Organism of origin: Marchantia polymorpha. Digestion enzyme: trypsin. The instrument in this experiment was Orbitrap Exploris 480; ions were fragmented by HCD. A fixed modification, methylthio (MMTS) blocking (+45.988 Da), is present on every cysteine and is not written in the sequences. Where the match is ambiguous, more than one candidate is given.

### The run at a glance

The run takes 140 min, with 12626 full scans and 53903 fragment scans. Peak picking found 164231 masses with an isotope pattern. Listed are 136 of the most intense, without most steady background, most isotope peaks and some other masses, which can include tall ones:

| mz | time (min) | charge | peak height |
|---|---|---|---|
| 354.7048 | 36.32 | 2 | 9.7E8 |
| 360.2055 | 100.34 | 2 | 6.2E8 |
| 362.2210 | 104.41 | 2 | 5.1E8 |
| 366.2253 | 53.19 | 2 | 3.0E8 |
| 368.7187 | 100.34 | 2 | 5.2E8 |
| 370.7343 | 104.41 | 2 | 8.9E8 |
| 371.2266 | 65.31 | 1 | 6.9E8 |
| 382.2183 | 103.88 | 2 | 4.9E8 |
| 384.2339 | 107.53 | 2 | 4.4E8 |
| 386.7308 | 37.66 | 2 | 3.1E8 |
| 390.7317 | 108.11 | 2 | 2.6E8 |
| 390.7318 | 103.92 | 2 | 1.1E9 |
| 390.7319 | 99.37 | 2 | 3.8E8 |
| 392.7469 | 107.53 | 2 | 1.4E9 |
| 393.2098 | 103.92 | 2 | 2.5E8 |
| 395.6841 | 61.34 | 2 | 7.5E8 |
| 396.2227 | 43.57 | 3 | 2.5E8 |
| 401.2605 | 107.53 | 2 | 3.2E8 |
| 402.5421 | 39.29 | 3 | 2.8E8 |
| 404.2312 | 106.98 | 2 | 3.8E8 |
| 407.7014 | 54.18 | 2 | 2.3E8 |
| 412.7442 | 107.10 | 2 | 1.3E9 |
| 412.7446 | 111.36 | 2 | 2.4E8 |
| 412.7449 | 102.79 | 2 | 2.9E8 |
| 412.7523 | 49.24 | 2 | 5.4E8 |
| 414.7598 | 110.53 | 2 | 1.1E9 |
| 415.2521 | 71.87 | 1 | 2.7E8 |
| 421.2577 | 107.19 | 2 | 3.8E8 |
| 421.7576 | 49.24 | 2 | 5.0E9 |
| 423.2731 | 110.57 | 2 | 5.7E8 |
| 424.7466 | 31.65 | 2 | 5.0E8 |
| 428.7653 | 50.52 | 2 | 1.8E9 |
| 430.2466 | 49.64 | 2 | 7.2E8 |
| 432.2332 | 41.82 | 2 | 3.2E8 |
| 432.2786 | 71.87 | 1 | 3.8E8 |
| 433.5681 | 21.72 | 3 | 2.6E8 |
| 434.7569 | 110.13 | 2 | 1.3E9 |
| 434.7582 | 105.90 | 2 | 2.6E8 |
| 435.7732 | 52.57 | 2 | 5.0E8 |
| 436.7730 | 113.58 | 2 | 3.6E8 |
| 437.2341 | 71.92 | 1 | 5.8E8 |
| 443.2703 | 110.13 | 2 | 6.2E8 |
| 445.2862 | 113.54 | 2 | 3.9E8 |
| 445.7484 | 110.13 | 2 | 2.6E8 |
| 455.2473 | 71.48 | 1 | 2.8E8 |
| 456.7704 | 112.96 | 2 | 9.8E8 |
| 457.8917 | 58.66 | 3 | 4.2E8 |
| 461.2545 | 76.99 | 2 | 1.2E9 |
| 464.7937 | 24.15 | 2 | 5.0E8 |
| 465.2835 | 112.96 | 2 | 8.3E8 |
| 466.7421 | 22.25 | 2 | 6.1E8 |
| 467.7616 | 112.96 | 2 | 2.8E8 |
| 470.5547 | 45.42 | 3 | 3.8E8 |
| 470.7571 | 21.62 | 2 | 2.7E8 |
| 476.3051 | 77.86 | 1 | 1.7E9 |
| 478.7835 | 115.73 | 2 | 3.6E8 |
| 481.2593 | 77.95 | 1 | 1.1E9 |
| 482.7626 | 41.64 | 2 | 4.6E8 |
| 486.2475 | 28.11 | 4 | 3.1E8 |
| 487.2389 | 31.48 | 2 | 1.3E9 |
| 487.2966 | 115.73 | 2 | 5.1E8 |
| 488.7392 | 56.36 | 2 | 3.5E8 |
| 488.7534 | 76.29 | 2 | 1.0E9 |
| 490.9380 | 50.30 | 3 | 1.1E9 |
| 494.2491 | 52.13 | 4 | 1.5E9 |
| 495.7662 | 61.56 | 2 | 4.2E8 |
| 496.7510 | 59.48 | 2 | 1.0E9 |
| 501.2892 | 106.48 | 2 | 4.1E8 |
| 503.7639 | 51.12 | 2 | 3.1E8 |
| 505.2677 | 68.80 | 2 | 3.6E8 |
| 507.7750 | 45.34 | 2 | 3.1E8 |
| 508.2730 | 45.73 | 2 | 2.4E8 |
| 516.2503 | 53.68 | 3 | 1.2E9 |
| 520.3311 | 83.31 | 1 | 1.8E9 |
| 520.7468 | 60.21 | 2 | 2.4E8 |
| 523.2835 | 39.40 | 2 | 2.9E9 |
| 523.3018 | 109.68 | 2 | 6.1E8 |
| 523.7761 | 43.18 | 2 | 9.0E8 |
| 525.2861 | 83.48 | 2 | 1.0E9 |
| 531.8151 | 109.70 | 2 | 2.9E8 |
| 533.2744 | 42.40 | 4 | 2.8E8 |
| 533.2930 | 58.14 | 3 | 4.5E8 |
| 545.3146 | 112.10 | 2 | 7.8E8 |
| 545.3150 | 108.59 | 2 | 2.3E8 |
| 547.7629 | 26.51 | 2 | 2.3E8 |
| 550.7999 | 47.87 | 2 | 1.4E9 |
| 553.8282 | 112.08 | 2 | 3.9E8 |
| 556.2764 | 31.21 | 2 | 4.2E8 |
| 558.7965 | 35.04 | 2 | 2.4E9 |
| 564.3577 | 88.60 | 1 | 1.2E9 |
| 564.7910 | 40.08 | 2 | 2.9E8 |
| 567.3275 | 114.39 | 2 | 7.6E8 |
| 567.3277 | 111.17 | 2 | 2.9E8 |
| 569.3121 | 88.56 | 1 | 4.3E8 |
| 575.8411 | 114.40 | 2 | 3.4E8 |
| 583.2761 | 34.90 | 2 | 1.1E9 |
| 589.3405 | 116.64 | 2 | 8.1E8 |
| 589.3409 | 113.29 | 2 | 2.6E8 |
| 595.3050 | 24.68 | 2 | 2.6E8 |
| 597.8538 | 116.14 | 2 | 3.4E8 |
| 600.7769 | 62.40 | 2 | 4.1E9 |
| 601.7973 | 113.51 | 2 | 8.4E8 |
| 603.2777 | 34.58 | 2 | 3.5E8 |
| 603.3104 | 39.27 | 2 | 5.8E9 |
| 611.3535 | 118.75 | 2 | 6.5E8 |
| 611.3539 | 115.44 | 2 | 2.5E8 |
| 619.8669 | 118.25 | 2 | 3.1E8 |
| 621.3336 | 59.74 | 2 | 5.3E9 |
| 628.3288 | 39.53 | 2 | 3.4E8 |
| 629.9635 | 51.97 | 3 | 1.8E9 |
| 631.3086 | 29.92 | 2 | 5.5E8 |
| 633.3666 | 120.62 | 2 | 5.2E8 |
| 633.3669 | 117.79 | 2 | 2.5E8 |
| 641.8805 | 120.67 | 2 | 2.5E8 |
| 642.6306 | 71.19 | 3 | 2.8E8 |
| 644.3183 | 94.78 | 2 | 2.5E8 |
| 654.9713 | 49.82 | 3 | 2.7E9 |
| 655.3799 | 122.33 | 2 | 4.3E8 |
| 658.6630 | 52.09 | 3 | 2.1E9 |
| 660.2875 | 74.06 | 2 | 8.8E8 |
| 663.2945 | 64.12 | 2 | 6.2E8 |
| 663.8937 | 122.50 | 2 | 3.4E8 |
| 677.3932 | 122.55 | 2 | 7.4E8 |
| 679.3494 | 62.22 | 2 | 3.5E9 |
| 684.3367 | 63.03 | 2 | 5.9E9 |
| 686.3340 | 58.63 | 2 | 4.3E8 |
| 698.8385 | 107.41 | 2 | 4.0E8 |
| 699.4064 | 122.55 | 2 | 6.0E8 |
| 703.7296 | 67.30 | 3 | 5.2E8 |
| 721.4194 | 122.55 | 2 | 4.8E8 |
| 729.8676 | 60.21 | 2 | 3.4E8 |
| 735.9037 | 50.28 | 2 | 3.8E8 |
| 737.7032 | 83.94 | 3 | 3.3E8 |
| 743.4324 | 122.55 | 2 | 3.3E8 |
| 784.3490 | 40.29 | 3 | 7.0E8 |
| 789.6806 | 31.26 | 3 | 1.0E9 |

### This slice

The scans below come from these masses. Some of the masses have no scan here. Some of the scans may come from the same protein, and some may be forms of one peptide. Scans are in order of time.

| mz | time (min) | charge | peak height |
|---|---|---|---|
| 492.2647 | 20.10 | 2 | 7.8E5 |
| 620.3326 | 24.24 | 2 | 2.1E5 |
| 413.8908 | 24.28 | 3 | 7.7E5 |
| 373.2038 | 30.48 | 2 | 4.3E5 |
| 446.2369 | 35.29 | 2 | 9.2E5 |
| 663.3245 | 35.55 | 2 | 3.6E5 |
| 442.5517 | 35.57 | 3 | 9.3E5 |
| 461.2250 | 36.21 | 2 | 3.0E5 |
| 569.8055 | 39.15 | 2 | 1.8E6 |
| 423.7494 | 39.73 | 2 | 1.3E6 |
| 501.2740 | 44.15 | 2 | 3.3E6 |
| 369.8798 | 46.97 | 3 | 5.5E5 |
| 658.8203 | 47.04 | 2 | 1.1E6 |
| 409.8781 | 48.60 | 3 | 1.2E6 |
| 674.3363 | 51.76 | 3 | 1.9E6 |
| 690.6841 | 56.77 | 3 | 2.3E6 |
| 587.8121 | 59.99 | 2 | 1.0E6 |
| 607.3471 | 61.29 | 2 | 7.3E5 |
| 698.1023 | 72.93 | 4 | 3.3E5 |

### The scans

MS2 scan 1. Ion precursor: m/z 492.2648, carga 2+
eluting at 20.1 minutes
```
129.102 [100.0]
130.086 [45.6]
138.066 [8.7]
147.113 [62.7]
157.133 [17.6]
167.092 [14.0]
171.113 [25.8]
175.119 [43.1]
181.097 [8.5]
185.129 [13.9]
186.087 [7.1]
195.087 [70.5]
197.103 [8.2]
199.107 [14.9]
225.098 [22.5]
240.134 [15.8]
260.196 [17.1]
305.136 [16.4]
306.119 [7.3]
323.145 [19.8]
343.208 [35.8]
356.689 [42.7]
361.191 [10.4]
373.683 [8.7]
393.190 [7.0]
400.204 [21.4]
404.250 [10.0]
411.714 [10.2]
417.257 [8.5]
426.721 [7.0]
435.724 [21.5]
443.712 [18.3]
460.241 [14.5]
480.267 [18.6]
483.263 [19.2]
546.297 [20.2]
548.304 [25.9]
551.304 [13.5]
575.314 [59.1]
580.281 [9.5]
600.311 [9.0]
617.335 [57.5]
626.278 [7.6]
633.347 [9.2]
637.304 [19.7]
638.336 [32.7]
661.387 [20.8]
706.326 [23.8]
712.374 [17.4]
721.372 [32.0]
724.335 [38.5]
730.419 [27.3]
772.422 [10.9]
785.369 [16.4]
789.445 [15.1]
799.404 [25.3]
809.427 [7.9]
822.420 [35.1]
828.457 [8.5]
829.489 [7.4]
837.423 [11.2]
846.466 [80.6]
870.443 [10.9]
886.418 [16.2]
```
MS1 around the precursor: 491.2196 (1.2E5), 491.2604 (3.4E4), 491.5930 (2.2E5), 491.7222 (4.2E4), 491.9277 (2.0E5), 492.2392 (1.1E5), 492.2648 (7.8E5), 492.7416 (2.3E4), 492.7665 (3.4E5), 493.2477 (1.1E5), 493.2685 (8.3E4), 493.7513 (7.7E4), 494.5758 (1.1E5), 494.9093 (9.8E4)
Proposed peptide: HGQLGSGSLK (confidence 99%)
Marked peaks: 129.102 y1-H2O | 846.466 y9 | 195.087 b2 | 147.113 y1 | 130.086 y1-NH3 | 724.335 b8 | 548.304 y6 | 706.326 b8-H2O | 661.387 y7 | 323.145 b3 | 637.304 b7 | 483.263 precursor-H2O^2+ | 260.196 y2 | 305.136 b3-H2O | 789.445 y8 | 167.092 a2 | 837.423 b9 | 772.422 y8-NH3 | 404.250 y4 | 580.281 b6 | 828.457 y9-H2O | 809.427 a9 | 306.119 b3-NH3

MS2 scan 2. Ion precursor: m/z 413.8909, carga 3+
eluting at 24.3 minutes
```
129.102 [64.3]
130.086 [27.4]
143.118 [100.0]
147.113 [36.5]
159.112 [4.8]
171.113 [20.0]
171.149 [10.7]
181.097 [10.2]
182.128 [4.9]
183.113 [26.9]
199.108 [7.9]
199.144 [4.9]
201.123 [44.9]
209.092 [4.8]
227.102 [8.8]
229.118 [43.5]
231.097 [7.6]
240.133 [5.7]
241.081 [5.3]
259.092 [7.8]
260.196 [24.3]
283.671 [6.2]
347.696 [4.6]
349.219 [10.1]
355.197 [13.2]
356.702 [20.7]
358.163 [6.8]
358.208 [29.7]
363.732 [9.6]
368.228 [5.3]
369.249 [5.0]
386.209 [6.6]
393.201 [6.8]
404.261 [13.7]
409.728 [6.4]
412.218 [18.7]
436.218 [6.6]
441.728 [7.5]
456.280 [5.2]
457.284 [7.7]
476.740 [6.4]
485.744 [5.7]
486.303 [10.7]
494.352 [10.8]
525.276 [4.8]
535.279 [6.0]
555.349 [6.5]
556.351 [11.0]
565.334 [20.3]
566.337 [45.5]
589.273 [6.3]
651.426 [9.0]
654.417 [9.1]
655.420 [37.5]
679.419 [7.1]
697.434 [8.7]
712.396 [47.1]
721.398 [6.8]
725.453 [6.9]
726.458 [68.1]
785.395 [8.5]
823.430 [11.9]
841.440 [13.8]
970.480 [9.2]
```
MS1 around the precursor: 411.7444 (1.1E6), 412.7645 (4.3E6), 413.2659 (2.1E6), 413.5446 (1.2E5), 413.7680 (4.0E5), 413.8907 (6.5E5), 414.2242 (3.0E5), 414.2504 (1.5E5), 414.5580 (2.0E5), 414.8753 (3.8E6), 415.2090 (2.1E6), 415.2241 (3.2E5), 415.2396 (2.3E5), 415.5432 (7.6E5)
Proposed peptide: AVVEEPEKPNK (confidence 99%)
Marked peaks: 143.118 a2 | 129.102 y1-H2O | 712.396 y6 | 147.113 y1 | 358.208 y3 | 130.086 y1-NH3 | 356.702 y6^2+ | 171.113 b2 | 412.218 y7-H2O^2+ | 841.440 y7 | 355.197 internal-PEK | 823.430 y7-H2O | 486.303 y4 | 970.480 y8 | 441.728 b8^2+ | 358.163 internal-VEE | 476.740 y8-H2O^2+ | 535.279 y9^2+ | 485.744 y8^2+ | 347.696 y6-H2O^2+

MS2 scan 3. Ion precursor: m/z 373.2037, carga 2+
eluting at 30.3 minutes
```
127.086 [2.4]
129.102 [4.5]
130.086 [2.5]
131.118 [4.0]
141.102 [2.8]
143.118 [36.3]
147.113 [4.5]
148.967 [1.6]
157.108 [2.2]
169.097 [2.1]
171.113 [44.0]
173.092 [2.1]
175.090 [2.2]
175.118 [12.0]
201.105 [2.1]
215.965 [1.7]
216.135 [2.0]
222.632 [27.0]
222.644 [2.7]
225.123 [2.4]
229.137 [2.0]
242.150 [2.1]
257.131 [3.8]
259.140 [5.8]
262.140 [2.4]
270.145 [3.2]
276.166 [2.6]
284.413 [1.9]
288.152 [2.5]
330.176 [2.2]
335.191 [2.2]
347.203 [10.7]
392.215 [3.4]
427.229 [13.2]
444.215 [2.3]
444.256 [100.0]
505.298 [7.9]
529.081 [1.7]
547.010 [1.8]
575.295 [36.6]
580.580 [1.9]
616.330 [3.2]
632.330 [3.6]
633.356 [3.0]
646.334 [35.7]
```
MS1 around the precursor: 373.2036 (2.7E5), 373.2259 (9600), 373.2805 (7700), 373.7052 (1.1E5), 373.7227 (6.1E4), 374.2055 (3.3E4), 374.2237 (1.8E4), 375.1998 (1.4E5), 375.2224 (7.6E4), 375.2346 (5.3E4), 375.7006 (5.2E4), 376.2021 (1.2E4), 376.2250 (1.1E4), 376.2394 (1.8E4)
Proposed peptide: VAMPATR (confidence 99%)
Marked peaks: 444.256 y4 | 171.113 b2 | 575.295 y5 | 143.118 a2 | 646.334 y6 | 222.632 y4^2+ | 427.229 y4-NH3 | 175.118 y1 | 347.203 y3 | 259.140 y2-NH3 | 270.145 internal-PAT | 141.102 internal-PA-CO | 276.166 y2 | 288.152 y5^2+ | 330.176 y3-NH3 | 157.108 y1-H2O | 173.092 internal-AT | 169.097 internal-PA

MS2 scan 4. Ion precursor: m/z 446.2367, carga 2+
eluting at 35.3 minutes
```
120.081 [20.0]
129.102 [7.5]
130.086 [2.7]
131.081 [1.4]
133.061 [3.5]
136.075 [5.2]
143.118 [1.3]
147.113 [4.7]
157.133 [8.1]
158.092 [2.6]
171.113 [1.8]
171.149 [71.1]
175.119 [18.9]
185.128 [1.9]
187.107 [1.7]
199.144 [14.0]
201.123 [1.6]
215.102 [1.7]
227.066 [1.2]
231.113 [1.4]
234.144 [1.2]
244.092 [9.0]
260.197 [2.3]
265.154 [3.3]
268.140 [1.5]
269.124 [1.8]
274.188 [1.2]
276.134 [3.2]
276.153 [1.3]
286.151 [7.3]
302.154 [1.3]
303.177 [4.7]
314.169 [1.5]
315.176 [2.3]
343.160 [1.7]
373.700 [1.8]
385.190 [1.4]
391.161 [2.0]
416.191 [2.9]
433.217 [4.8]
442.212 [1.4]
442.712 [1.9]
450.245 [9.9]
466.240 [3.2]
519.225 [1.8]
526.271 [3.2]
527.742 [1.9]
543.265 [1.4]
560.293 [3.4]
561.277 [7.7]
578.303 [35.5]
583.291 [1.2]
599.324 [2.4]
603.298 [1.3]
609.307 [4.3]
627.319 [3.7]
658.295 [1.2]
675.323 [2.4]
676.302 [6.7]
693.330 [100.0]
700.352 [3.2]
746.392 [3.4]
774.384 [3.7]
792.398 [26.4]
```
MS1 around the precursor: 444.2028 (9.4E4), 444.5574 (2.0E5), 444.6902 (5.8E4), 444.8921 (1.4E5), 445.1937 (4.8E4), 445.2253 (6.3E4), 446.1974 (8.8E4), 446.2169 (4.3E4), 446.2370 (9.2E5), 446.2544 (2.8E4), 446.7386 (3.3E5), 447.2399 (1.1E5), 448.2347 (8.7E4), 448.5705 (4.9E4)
Proposed peptide: VVDQFQR (confidence 99%)
Marked peaks: 693.330 y5 | 171.149 a2 | 578.303 y4 | 792.398 y6 | 120.081 immonium F | 175.119 y1 | 199.144 b2 | 450.245 y3 | 244.092 internal-DQ | 561.277 y4-NH3 | 286.151 y2-NH3 | 676.302 y5-NH3 | 433.217 y3-NH3 | 303.177 y2 | 774.384 y6-H2O | 560.293 y4-H2O | 276.134 internal-QF | 158.092 y1-NH3 | 675.323 y5-H2O | 391.161 internal-DQF | 215.102 internal-VD | 187.107 internal-VD-CO | 343.160 internal-VDQ | 314.169 b3

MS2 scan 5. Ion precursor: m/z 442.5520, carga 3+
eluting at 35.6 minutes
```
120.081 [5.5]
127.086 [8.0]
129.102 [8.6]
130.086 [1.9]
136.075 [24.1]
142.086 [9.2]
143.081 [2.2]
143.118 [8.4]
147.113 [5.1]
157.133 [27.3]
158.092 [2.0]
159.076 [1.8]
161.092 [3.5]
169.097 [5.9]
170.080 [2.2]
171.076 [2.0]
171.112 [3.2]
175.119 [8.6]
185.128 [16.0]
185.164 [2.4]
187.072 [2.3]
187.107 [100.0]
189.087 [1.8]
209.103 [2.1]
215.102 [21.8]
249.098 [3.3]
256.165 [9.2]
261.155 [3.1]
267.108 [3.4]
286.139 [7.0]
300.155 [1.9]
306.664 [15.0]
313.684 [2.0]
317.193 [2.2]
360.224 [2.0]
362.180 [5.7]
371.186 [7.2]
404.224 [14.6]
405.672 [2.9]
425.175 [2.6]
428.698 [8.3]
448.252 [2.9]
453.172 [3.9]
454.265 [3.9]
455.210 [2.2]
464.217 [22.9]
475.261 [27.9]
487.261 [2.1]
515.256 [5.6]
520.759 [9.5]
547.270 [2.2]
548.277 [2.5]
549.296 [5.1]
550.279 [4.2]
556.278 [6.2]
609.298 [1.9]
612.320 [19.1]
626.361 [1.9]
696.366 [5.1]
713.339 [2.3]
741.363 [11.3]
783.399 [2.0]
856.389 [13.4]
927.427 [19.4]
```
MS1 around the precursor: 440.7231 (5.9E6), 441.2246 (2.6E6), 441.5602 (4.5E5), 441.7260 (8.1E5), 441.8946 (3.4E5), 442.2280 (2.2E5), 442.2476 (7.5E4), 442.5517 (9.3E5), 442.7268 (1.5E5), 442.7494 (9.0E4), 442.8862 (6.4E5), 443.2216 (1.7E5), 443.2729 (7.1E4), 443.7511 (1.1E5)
Proposed peptide: DVALADEHASAAR (confidence 99%)
Marked peaks: 187.107 a2 | 475.261 y5 | 157.133 internal-AL-CO | 464.217 y9^2+ | 215.102 b2 | 927.427 y9 | 612.320 y6 | 185.128 internal-AL | 306.664 y6^2+ | 404.224 y4 | 856.389 y8 | 741.363 y7 | 520.759 y10^2+ | 256.165 internal-ALA | 175.119 y1 | 143.118 internal-VA-CO | 428.698 y8^2+ | 371.186 y7^2+ | 286.139 b3 | 556.278 y11^2+ | 362.180 y7-H2O^2+ | 453.172 internal-ADEH | 267.108 internal-EH | 249.098 internal-EH-H2O | 171.112 internal-VA | 425.175 internal-EHAS | 187.072 internal-AD | 317.193 y3 | 143.081 internal-AA | 547.270 y11-H2O^2+ | 455.210 y9-H2O^2+ | 209.103 internal-HA | 158.092 y1-NH3 | 300.155 internal-LAD | 159.076 internal-AS

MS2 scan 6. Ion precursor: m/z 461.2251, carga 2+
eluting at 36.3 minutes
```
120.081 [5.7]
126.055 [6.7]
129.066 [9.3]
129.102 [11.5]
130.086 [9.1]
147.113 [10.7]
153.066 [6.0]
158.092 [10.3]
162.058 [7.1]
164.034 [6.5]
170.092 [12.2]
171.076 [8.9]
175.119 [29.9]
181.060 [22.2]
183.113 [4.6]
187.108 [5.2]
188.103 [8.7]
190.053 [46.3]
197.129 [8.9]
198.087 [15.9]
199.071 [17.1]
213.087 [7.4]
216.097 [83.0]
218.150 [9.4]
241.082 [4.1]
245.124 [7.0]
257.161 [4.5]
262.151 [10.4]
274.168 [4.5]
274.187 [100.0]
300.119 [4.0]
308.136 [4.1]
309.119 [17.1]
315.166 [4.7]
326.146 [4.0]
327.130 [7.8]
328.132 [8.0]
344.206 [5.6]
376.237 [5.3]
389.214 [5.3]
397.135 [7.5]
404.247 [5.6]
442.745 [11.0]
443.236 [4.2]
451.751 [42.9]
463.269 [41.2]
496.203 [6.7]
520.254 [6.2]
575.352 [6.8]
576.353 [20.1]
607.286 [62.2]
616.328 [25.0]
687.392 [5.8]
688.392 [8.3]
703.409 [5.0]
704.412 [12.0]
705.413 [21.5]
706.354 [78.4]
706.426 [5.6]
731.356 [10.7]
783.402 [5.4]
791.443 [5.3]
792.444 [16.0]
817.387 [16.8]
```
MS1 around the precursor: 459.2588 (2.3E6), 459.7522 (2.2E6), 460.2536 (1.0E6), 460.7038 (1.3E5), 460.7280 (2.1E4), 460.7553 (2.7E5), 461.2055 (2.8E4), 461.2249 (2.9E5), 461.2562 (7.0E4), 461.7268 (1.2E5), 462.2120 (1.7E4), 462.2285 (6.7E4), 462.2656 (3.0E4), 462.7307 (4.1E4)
Proposed peptide: SQVSMDVR (confidence 99%)
Marked peaks: 274.187 y2 | 216.097 b2 | 706.354 y6 | 607.286 y5 | 175.119 y1 | 199.071 b2-NH3 | 817.387 y7-NH3 | 198.087 b2-H2O | 158.092 y1-NH3 | 188.103 a2 | 520.254 y4 | 389.214 y3 | 187.108 internal-VS | 315.166 b3 | 257.161 y2-NH3

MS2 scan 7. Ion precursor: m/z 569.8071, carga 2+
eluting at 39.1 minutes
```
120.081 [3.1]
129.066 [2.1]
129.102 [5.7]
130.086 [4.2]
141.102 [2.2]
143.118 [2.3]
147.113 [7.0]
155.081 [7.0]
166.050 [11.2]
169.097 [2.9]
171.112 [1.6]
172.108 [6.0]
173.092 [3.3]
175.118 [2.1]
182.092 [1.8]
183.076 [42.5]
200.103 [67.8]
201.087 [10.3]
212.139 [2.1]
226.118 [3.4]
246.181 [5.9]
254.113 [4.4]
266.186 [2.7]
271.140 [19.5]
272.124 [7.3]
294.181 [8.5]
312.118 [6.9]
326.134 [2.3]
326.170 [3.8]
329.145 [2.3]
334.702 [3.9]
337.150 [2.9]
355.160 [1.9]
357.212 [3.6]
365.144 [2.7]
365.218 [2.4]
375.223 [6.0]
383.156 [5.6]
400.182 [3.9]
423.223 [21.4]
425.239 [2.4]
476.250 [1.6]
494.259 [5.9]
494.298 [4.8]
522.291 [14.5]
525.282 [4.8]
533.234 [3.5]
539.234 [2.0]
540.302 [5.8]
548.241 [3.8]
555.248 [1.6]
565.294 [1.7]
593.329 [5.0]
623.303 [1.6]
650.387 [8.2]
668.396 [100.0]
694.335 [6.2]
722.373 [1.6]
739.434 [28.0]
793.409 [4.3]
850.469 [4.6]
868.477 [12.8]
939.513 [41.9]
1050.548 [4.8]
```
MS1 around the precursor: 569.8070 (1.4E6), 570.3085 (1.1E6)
Proposed peptide: AQAEAPPVEVK (confidence 99%)
Marked peaks: 668.396 y6 | 200.103 b2 | 183.076 b2-NH3 | 939.513 y9 | 739.434 y7 | 423.223 internal-PPVE | 271.140 b3 | 522.291 internal-PPVEV | 868.477 y8 | 201.087 internal-AE | 294.181 internal-PPV | 650.387 y6-H2O | 272.124 internal-AEA | 147.113 y1 | 172.108 a2 | 375.223 y3 | 246.181 y2 | 129.102 y1-H2O | 383.156 b4-NH3 | 525.282 y10-H2O^2+ | 1050.548 y10-NH3 | 850.469 y8-H2O | 254.113 b3-NH3 | 130.086 y1-NH3 | 400.182 b4 | 334.702 y6^2+ | 326.170 internal-PVE | 357.212 y3-H2O | 173.092 internal-AE-CO | 169.097 internal-AP | 365.218 internal-APPV | 425.239 internal-PVEV | 329.145 internal-QAE | 141.102 internal-AP-CO | 182.092 b2-H2O

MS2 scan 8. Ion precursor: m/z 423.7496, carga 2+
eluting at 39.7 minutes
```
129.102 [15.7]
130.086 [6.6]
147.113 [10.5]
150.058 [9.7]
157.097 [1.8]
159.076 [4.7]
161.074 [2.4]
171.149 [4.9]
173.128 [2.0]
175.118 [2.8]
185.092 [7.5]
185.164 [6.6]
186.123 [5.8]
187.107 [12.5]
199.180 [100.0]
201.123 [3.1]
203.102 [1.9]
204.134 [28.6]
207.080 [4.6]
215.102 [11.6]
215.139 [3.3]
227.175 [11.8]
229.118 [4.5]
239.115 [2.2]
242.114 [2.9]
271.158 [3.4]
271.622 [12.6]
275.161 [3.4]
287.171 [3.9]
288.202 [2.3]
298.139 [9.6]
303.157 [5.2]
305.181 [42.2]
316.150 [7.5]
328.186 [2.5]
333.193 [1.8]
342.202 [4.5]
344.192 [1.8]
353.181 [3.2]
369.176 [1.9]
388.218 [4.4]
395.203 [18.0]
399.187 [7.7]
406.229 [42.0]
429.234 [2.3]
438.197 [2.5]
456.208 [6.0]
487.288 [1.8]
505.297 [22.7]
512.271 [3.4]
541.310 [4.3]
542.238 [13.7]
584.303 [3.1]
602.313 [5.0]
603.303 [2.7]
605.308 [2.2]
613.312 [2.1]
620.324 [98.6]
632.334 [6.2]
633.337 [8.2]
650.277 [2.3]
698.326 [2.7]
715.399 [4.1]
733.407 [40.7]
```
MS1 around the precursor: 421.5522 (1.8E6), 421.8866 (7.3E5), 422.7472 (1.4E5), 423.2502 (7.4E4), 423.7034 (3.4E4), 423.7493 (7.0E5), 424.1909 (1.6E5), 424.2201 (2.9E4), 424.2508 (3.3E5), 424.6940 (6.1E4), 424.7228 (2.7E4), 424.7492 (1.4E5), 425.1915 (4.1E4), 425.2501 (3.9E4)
Proposed peptide: IIDVTTGK (confidence 99%)
Marked peaks: 199.180 a2 | 620.324 y6 | 305.181 y3 | 406.229 y4 | 733.407 y7 | 204.134 y2 | 505.297 y5 | 129.102 y1-H2O | 187.107 y2-NH3 | 227.175 b2 | 215.102 internal-DV | 147.113 y1 | 298.139 internal-DVT-H2O | 316.150 internal-DVT | 185.092 internal-TT-H2O | 130.086 y1-NH3 | 186.123 y2-H2O | 602.313 y6-H2O | 159.076 internal-TG | 342.202 b3 | 229.118 internal-ID | 388.218 y4-H2O | 715.399 y7-H2O | 287.171 y3-H2O | 201.123 internal-VT | 603.303 y6-NH3 | 328.186 internal-IDV | 429.234 internal-IDVT | 173.128 internal-VT-CO | 203.102 internal-TT | 487.288 y5-H2O

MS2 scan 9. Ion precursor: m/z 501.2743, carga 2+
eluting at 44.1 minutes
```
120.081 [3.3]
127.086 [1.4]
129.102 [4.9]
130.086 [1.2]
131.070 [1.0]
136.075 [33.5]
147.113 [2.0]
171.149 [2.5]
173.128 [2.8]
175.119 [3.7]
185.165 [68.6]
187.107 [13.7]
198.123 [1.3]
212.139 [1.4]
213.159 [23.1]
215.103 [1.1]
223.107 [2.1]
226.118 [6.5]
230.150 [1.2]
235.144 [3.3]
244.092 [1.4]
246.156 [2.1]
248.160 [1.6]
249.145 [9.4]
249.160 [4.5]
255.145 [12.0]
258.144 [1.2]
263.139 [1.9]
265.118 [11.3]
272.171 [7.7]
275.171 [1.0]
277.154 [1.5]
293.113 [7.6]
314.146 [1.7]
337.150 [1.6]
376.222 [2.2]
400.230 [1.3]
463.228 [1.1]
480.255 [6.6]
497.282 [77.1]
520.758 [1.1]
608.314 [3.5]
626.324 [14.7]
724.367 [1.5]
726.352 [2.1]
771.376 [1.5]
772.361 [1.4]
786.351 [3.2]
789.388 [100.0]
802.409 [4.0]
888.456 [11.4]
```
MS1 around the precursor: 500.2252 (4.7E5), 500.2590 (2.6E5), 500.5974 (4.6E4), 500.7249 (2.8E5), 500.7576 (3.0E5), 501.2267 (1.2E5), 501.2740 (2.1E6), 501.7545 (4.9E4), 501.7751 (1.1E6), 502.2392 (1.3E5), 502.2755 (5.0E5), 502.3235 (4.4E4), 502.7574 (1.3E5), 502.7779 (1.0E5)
Proposed peptide: LVYEPQPR (confidence 99%)
Marked peaks: 789.388 y6 | 497.282 y4 | 185.165 a2 | 136.075 immonium Y | 213.159 b2 | 626.324 y5 | 255.145 y2-NH3 | 888.456 y7 | 265.118 internal-YE-CO | 249.145 y4^2+ | 272.171 y2 | 293.113 internal-YE | 480.255 y4-NH3 | 226.118 internal-PQ | 175.119 y1 | 608.314 y5-H2O | 235.144 internal-VY-CO | 376.222 b3 | 263.139 internal-VY | 771.376 y6-H2O | 772.361 y6-NH3 | 400.230 y3 | 198.123 internal-PQ-CO

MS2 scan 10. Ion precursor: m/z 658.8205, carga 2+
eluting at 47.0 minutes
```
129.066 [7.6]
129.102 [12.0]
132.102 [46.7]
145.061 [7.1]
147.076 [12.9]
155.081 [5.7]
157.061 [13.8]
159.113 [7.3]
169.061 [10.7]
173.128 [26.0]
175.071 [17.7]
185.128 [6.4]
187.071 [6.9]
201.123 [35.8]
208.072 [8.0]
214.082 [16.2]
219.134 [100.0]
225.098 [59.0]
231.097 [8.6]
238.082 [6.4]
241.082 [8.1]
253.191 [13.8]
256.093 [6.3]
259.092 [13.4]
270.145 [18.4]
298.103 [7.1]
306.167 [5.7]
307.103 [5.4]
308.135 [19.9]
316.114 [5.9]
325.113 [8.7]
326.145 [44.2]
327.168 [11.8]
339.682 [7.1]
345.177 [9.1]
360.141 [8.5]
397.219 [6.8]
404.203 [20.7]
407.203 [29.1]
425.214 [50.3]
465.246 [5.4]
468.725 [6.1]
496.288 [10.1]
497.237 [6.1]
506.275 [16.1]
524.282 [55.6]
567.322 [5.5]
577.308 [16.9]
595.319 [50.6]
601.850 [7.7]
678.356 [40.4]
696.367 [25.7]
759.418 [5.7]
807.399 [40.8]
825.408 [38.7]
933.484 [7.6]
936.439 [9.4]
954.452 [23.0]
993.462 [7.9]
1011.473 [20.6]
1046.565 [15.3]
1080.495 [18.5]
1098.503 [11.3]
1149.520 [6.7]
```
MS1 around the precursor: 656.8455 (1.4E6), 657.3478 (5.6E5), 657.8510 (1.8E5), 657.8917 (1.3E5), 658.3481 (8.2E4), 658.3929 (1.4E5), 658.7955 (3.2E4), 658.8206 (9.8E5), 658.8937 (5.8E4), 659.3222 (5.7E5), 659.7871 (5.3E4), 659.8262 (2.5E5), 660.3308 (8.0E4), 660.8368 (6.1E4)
Proposed peptide: SHTVVATEEGSSL (confidence 99%)
Marked peaks: 219.134 y2 | 225.098 b2 | 524.282 b5 | 595.319 b6 | 425.214 b4 | 132.102 y1 | 326.145 b3 | 807.399 b8-H2O | 678.356 b7-H2O | 825.408 b8 | 201.123 y2-H2O | 407.203 b4-H2O | 696.367 b7 | 954.452 b9 | 404.203 b8-H2O^2+ | 1011.473 b10 | 308.135 b3-H2O | 1080.495 b11-H2O | 175.071 internal-SS | 577.308 b6-H2O | 506.275 b5-H2O | 157.061 internal-SS-H2O | 259.092 internal-EE | 147.076 internal-SS-CO | 1098.503 b11 | 169.061 internal-EG-H2O | 496.288 a5 | 936.439 b9-H2O | 345.177 y4-H2O | 231.097 internal-TE | 360.141 internal-TEE | 241.082 internal-EE-H2O | 993.462 b10-H2O | 145.061 internal-GS | 339.682 b7-H2O^2+ | 298.103 internal-EEG-H2O | 187.071 internal-EG | 397.219 a4 | 468.725 b9-H2O^2+ | 497.237 b10-H2O^2+ | 316.114 internal-EEG | 306.167 y3 | 567.322 a6

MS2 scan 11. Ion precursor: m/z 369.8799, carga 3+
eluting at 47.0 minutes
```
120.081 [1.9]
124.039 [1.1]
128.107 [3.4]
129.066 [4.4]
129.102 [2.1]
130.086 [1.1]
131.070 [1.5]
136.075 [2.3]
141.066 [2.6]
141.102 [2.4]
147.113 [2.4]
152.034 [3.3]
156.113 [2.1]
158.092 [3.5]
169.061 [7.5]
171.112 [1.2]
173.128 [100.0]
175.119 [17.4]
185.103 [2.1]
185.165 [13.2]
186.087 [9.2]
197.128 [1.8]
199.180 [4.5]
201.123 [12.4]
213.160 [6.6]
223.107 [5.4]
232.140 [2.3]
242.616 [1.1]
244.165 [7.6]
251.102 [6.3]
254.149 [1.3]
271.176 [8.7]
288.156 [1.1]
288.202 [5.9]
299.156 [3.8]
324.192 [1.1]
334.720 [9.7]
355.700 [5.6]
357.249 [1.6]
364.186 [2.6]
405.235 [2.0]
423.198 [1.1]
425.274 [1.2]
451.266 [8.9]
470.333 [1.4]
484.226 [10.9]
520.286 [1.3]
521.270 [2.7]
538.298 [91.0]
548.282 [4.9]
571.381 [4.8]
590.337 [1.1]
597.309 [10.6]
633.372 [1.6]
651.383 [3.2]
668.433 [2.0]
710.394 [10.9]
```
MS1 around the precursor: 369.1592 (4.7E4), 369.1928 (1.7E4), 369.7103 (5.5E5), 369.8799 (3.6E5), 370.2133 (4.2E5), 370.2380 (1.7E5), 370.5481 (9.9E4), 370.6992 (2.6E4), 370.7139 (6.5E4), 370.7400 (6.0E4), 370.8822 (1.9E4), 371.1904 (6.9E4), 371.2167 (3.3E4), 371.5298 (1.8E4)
Proposed peptide: GQLVLIDHGR (confidence 99%)
Marked peaks: 175.119 y1 | 710.394 y6 | 484.226 y4 | 597.309 y5 | 186.087 b2 | 271.176 a3 | 169.061 b2-NH3 | 355.700 y6^2+ | 299.156 y5^2+ | 158.092 a2 | 232.140 y2 | 185.103 y3^2+ | 405.235 y7^2+ | 242.616 y4^2+ | 423.198 internal-IDHG

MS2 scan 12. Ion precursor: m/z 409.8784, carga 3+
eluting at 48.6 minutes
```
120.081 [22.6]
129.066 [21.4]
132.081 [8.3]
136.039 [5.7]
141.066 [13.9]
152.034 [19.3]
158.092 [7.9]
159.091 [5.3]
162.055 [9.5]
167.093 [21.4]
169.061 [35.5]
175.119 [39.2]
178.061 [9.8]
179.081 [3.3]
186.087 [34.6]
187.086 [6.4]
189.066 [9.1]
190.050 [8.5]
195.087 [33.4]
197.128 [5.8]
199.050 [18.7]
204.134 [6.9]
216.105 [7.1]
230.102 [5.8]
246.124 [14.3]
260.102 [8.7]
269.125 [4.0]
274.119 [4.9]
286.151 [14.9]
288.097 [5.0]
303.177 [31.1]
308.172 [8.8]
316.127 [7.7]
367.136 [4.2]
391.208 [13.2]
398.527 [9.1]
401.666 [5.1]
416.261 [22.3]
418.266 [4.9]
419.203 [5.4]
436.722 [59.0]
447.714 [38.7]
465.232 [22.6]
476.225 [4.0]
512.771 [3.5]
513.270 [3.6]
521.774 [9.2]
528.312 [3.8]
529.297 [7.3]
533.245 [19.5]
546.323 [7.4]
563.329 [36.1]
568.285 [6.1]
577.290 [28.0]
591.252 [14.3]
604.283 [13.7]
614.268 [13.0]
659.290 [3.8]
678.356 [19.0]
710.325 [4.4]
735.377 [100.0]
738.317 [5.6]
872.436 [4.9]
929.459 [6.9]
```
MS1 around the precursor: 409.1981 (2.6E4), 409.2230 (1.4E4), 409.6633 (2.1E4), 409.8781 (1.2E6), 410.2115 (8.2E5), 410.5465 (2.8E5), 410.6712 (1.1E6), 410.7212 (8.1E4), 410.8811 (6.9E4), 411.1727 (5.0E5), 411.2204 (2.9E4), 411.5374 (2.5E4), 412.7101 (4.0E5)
Proposed peptide: GQLGHGDFLQR (confidence 99%)
Marked peaks: 735.377 y6 | 436.722 y7^2+ | 175.119 y1 | 563.329 y4 | 169.061 b2-NH3 | 186.087 b2 | 195.087 internal-GH | 303.177 y2 | 577.290 y10-NH3^2+ | 120.081 immonium F | 465.232 y8^2+ | 416.261 y3 | 167.093 internal-GH-CO | 533.245 b6-NH3 | 678.356 y5 | 286.151 y2-NH3 | 521.774 y9^2+ | 308.172 internal-LGH | 158.092 a2 | 929.459 y8 | 872.436 y7 | 367.136 internal-GHGD | 476.225 b5-NH3 | 513.270 y9-H2O^2+ isotope | 512.771 y9-H2O^2+

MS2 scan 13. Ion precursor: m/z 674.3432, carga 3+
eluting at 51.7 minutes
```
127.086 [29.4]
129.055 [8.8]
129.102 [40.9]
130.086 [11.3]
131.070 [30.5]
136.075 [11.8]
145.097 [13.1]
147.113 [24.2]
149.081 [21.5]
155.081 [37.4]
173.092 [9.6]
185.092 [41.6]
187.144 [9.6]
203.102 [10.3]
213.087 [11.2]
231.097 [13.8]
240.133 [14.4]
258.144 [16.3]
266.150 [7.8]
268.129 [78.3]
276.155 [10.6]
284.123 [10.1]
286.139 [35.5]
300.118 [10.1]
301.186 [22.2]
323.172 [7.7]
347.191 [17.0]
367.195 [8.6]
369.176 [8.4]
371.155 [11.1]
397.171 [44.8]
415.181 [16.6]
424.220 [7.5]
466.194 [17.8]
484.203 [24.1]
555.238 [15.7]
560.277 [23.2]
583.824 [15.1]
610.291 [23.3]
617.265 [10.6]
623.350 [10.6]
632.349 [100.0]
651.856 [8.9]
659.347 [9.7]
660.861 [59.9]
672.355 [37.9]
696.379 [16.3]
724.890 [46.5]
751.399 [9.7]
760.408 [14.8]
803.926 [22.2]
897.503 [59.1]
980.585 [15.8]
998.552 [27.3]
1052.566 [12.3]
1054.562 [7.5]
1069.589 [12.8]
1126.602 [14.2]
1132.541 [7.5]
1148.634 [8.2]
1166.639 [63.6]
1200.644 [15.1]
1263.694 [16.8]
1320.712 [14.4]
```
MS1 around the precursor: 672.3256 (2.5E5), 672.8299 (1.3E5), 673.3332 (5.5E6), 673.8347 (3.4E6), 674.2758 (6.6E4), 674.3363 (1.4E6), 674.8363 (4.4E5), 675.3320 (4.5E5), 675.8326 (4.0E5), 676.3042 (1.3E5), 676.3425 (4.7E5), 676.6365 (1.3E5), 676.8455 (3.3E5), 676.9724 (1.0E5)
Proposed peptide: (ac)-AATESAGAGPPATPKPVEAEK (confidence 99%)
Marked peaks: 632.349 y12^2+ | 268.129 b3-H2O | 1166.639 y11 | 660.861 y13^2+ | 897.503 y8 | 724.890 y15^2+ | 397.171 b4-H2O | 185.092 b2 | 129.102 y1-H2O | 672.355 y6 | 155.081 internal-GP | 286.139 b3 | 127.086 internal-GP-CO | 998.552 y9 | 147.113 y1 | 484.203 b5-H2O | 803.926 y17^2+ | 347.191 y3 | 1263.694 y12 | 415.181 b4 | 258.144 a3 | 696.379 y14^2+ | 555.238 b6-H2O | 583.824 y11^2+ | 760.408 y16^2+ | 1320.712 y13 | 231.097 internal-TE | 145.097 internal-AT-CO | 1069.589 y10 | 1052.566 y10-NH3 | 130.086 y1-NH3 | 213.087 internal-TE-H2O | 623.350 y12-H2O^2+ | 276.155 y2 | 203.102 internal-TE-CO | 751.399 y16-H2O^2+ | 173.092 internal-AT | 651.856 y13-H2O^2+ | 367.195 internal-PPAT | 1148.634 y11-H2O | 266.150 internal-PPA | 323.172 internal-AGPP

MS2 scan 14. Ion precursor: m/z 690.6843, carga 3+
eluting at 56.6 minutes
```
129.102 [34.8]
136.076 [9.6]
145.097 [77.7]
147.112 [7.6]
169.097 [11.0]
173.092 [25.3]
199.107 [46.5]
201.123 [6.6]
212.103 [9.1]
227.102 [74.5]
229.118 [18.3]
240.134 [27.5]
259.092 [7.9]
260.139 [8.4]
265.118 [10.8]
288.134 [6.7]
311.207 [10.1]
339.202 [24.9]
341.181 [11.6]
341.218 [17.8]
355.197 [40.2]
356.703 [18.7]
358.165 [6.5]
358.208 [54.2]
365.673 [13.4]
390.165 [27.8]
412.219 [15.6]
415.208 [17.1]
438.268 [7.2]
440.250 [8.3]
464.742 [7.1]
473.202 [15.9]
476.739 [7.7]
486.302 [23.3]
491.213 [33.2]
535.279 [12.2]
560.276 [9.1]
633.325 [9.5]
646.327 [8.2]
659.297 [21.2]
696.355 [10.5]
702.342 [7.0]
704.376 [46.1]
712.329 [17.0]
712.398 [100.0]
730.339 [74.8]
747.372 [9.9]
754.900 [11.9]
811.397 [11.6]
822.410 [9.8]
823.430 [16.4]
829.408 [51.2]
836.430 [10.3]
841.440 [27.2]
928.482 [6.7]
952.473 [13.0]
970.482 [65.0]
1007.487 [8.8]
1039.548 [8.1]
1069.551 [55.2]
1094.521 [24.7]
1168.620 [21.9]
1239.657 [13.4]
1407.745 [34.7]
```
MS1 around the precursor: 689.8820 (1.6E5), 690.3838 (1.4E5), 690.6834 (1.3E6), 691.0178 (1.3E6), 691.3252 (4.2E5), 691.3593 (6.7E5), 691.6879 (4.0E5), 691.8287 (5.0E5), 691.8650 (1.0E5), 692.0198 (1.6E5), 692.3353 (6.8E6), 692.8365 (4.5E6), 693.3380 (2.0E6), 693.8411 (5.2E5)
Against scan 2, the neutral mass is about 830.38 Da heavier. Shared peaks include scan 2's y1, y3, y4, y6, y6^2+, y7, y8 and y9^2+.
Proposed peptide: TAPEYTPAAVVEEPEKPNK (confidence 99%)
Marked peaks: 712.398 y6 | 145.097 a2 | 227.102 internal-PE | 970.482 y8 | 1069.551 y9 | 358.208 y3 | 199.107 internal-TP | 704.376 y13^2+ | 355.197 internal-PEK | 129.102 y1-H2O | 1407.745 y13 | 491.213 internal-PEYT | 390.165 internal-PEY | 240.134 internal-PAA | 841.440 y7 | 173.092 b2 | 339.202 internal-PAAV | 486.302 y4 | 1168.620 y10 | 356.703 y6^2+ | 229.118 internal-VE | 341.218 internal-AAVV | 823.430 y7-H2O | 412.219 y7-H2O^2+ | 1239.657 y11 | 952.473 y8-H2O | 535.279 y9^2+ | 754.900 y14^2+ | 341.181 y3-NH3 | 169.097 internal-AP | 265.118 internal-YT | 836.430 y15^2+ | 136.076 immonium Y | 633.325 y17^3+ | 212.103 internal-PN | 259.092 internal-EE | 476.739 y8-H2O^2+ | 147.112 y1 | 438.268 internal-PAAVV | 201.123 internal-VE-CO

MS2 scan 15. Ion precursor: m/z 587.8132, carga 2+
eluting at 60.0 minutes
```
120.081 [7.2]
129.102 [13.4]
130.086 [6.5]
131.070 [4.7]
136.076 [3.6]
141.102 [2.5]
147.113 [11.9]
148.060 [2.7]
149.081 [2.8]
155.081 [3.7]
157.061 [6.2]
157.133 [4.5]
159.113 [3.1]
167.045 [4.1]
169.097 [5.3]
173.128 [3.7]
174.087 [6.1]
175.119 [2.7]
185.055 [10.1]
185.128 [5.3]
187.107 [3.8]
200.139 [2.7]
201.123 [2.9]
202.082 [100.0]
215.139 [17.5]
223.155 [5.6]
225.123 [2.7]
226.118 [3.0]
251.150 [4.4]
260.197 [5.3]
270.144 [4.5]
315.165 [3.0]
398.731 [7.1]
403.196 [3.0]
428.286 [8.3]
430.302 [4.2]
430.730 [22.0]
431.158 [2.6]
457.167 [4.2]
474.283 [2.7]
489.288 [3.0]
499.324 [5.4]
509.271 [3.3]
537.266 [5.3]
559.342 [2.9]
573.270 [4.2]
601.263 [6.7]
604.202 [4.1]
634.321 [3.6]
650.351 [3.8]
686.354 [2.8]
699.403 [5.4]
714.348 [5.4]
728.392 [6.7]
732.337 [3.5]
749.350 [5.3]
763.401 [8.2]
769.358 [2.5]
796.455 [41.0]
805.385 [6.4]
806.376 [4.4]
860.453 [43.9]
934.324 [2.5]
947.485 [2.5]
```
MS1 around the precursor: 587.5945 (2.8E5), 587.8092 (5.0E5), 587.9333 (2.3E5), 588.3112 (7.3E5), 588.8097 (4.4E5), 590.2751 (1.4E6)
Proposed peptide: SNIPGM(ox)EGLLK (confidence 90%)
Marked peaks: 202.082 b2 | 860.453 y8 | 796.455 y8-CH4SO | 430.730 y8^2+ | 129.102 y1-H2O | 147.113 y1 | 185.055 b2-NH3 | 763.401 y7 | 398.731 y8-CH4SO^2+ | 601.263 internal-PGM(ox)EGL | 130.086 y1-NH3 | 174.087 a2 | 699.403 y7-CH4SO | 260.197 y2 | 430.302 y4 | 155.081 internal-PG | 315.165 b3 | 559.342 y5 | 431.158 internal-PGM(ox)E

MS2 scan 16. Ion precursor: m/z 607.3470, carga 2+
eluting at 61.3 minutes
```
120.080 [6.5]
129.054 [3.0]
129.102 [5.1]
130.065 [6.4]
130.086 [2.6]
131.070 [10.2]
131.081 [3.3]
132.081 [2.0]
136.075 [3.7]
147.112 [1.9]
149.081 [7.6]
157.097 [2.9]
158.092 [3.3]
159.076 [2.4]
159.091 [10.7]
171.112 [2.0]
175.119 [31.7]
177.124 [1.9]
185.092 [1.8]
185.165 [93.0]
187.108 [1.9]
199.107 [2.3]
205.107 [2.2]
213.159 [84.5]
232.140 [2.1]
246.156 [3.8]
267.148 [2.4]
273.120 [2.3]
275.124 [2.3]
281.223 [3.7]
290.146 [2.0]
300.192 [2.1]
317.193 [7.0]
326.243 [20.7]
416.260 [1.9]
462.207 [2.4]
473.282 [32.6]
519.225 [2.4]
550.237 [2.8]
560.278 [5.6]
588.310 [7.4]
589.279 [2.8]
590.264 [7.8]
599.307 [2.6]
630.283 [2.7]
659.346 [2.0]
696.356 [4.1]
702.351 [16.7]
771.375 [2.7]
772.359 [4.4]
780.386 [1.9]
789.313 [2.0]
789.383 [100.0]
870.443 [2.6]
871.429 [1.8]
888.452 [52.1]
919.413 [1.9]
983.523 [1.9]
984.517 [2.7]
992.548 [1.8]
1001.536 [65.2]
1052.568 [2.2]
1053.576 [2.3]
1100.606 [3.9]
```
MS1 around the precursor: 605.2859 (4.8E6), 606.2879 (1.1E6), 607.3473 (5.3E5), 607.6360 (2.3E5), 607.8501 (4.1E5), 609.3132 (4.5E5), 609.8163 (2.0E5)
Proposed peptide: LVLVSNDGVAAR (confidence 99%)
Marked peaks: 789.383 y8 | 185.165 a2 | 213.159 b2 | 1001.536 y10 | 888.452 y9 | 473.282 y5 | 175.119 y1 | 326.243 b3 | 702.351 y7 | 588.310 y6 | 317.193 y3 | 129.102 internal-GV-CO | 772.359 y8-NH3 | 1100.606 y11 | 246.156 y2 | 158.092 y1-NH3 | 157.097 internal-GV | 771.375 y8-H2O | 984.517 y10-NH3 | 870.443 y9-H2O | 300.192 internal-LVS | 171.112 internal-VA | 416.260 y4 | 983.523 y10-H2O | 187.108 internal-VS | 871.429 y9-NH3

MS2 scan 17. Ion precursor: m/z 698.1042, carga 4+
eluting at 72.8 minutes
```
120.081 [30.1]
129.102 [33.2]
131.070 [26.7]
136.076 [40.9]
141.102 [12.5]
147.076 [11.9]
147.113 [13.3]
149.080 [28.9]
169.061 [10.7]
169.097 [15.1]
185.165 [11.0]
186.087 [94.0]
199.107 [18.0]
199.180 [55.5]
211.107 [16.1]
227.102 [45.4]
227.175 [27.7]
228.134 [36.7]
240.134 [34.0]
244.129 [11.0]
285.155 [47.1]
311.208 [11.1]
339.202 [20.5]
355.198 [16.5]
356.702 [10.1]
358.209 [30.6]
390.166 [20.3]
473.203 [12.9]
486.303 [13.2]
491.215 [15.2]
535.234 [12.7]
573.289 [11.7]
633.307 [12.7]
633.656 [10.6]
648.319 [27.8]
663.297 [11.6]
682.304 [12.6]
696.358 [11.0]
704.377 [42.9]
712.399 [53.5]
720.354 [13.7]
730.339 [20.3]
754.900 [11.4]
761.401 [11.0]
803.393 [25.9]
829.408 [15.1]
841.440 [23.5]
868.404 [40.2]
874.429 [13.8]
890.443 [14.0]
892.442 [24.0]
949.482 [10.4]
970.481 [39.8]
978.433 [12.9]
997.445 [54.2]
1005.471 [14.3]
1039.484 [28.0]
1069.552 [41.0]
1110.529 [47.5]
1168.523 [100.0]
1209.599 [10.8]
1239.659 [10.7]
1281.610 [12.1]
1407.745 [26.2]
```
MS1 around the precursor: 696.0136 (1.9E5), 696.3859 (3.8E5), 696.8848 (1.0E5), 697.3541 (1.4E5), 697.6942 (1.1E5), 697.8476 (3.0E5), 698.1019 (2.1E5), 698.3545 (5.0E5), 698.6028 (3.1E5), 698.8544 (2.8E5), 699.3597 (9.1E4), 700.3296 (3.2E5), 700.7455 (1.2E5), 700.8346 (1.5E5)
Compared with scan 14, the neutral mass is about 719.36 Da heavier. Recurring here: scan 14's y6^2+, y7, y8, y9, y11, y13, y13^2+ and y14^2+. Moved by the same mass: that scan's b2 to 892.442 (b8 here).
Proposed peptide: DKVETFTAPEYTPAAVVEEPEKPNK (confidence 99%)
Marked peaks: 712.399 y6 | 227.102 b2-NH3 | 704.377 y13^2+ | 1069.552 y9 | 136.076 immonium Y | 970.481 y8 | 240.134 internal-PAA | 129.102 y1-H2O | 358.209 y3 | 120.081 immonium F | 1407.745 y13 | 803.393 b7-H2O | 892.442 b8 | 841.440 y7 | 339.202 internal-PAAV | 390.166 internal-PEY | 355.198 internal-PEK | 491.215 internal-PEYT | 874.429 b8-H2O | 720.354 b6 | 147.113 y1 | 486.303 y4 | 1281.610 b11 | 573.289 b5 | 754.900 y14^2+ | 244.129 b2 | 1239.659 y11 | 949.482 y17^2+ | 356.702 y6^2+
Likely co-fragmented peptide: ANVLESVDQYEK [z=2] - 186.087 b2 | 285.155 b3 | 682.304 y5 | 868.404 y7 | 997.445 y8 | 1110.529 y9 | 1209.599 y10

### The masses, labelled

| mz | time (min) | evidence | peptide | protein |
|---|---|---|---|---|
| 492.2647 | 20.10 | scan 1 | HGQLGSGSLK | RCC1-like domain-containing protein (A0AAF6BUP5) |
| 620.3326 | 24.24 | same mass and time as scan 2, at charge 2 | AVVEEPEKPNK | RCC1-like domain-containing protein (A0AAF6BUP5) |
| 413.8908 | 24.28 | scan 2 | AVVEEPEKPNK | RCC1-like domain-containing protein (A0AAF6BUP5) |
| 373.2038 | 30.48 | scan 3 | VAMPATR | Ketol-acid reductoisomerase, chloroplastic (A0AAF6APK1) |
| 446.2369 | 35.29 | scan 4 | VVDQFQR | RCC1-like domain-containing protein (A0AAF6BUP5) |
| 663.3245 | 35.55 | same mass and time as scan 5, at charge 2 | DVALADEHASAAR | V-SNARE coiled-coil homology domain-containing protein (A0A176VS82) |
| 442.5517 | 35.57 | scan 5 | DVALADEHASAAR | V-SNARE coiled-coil homology domain-containing protein (A0A176VS82) |
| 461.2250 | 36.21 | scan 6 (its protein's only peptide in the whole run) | SQVSMDVR | Protein GPR107 (A0A176WI25) (rests on one peptide) |
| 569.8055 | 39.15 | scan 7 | AQAEAPPVEVK | RCC1-like domain-containing protein (A0AAF6BUP5) |
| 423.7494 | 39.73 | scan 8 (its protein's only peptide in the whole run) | IIDVTTGK | 4-coumarate--CoA ligase (A0A176W9L3) (rests on one peptide) |
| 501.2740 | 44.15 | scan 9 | LVYEPQPR | RCC1-like domain-containing protein (A0AAF6BUP5) |
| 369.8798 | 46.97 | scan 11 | GQLVLIDHGR | V-SNARE coiled-coil homology domain-containing protein (A0A176VS82) |
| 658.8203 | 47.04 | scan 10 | SHTVVATEEGSSL | RCC1-like domain-containing protein (A0AAF6BUP5) |
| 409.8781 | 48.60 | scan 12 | GQLGHGDFLQR | RCC1-like domain-containing protein (A0AAF6BUP5) |
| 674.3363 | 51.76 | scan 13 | (ac)-AATESAGAGPPATPKPVEAEK | RCC1-like domain-containing protein (A0AAF6BUP5) |
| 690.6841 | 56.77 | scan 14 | TAPEYTPAAVVEEPEKPNK | RCC1-like domain-containing protein (A0AAF6BUP5) |
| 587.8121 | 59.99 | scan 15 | SNIPGM(ox)EGLLK | V-SNARE coiled-coil homology domain-containing protein (A0A176VS82) |
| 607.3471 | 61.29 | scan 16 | LVLVSNDGVAAR | V-SNARE coiled-coil homology domain-containing protein (A0A176VS82) |
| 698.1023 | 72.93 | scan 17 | DKVETFTAPEYTPAAVVEEPEKPNK | RCC1-like domain-containing protein (A0AAF6BUP5) |

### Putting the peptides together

- Scans 1, 2, 4, 7, 9, 10, 12, 13, 14 and 17: 10 peptides of RCC1-like domain-containing protein (Mp_7g00330, A0AAF6BUP5). These scans cover residues 2-22, 116-126, 148-160, 167-176, 240-247, 302-308, 452-476 and 598-608 of its 630 residues.
- Scans 5, 11, 15 and 16: 4 peptides of V-SNARE coiled-coil homology domain-containing protein (AXG93_4776s1060, A0A176VS82). These scans cover residues 457-468, 893-902, 929-941 and 948-958 of its 1144 residues.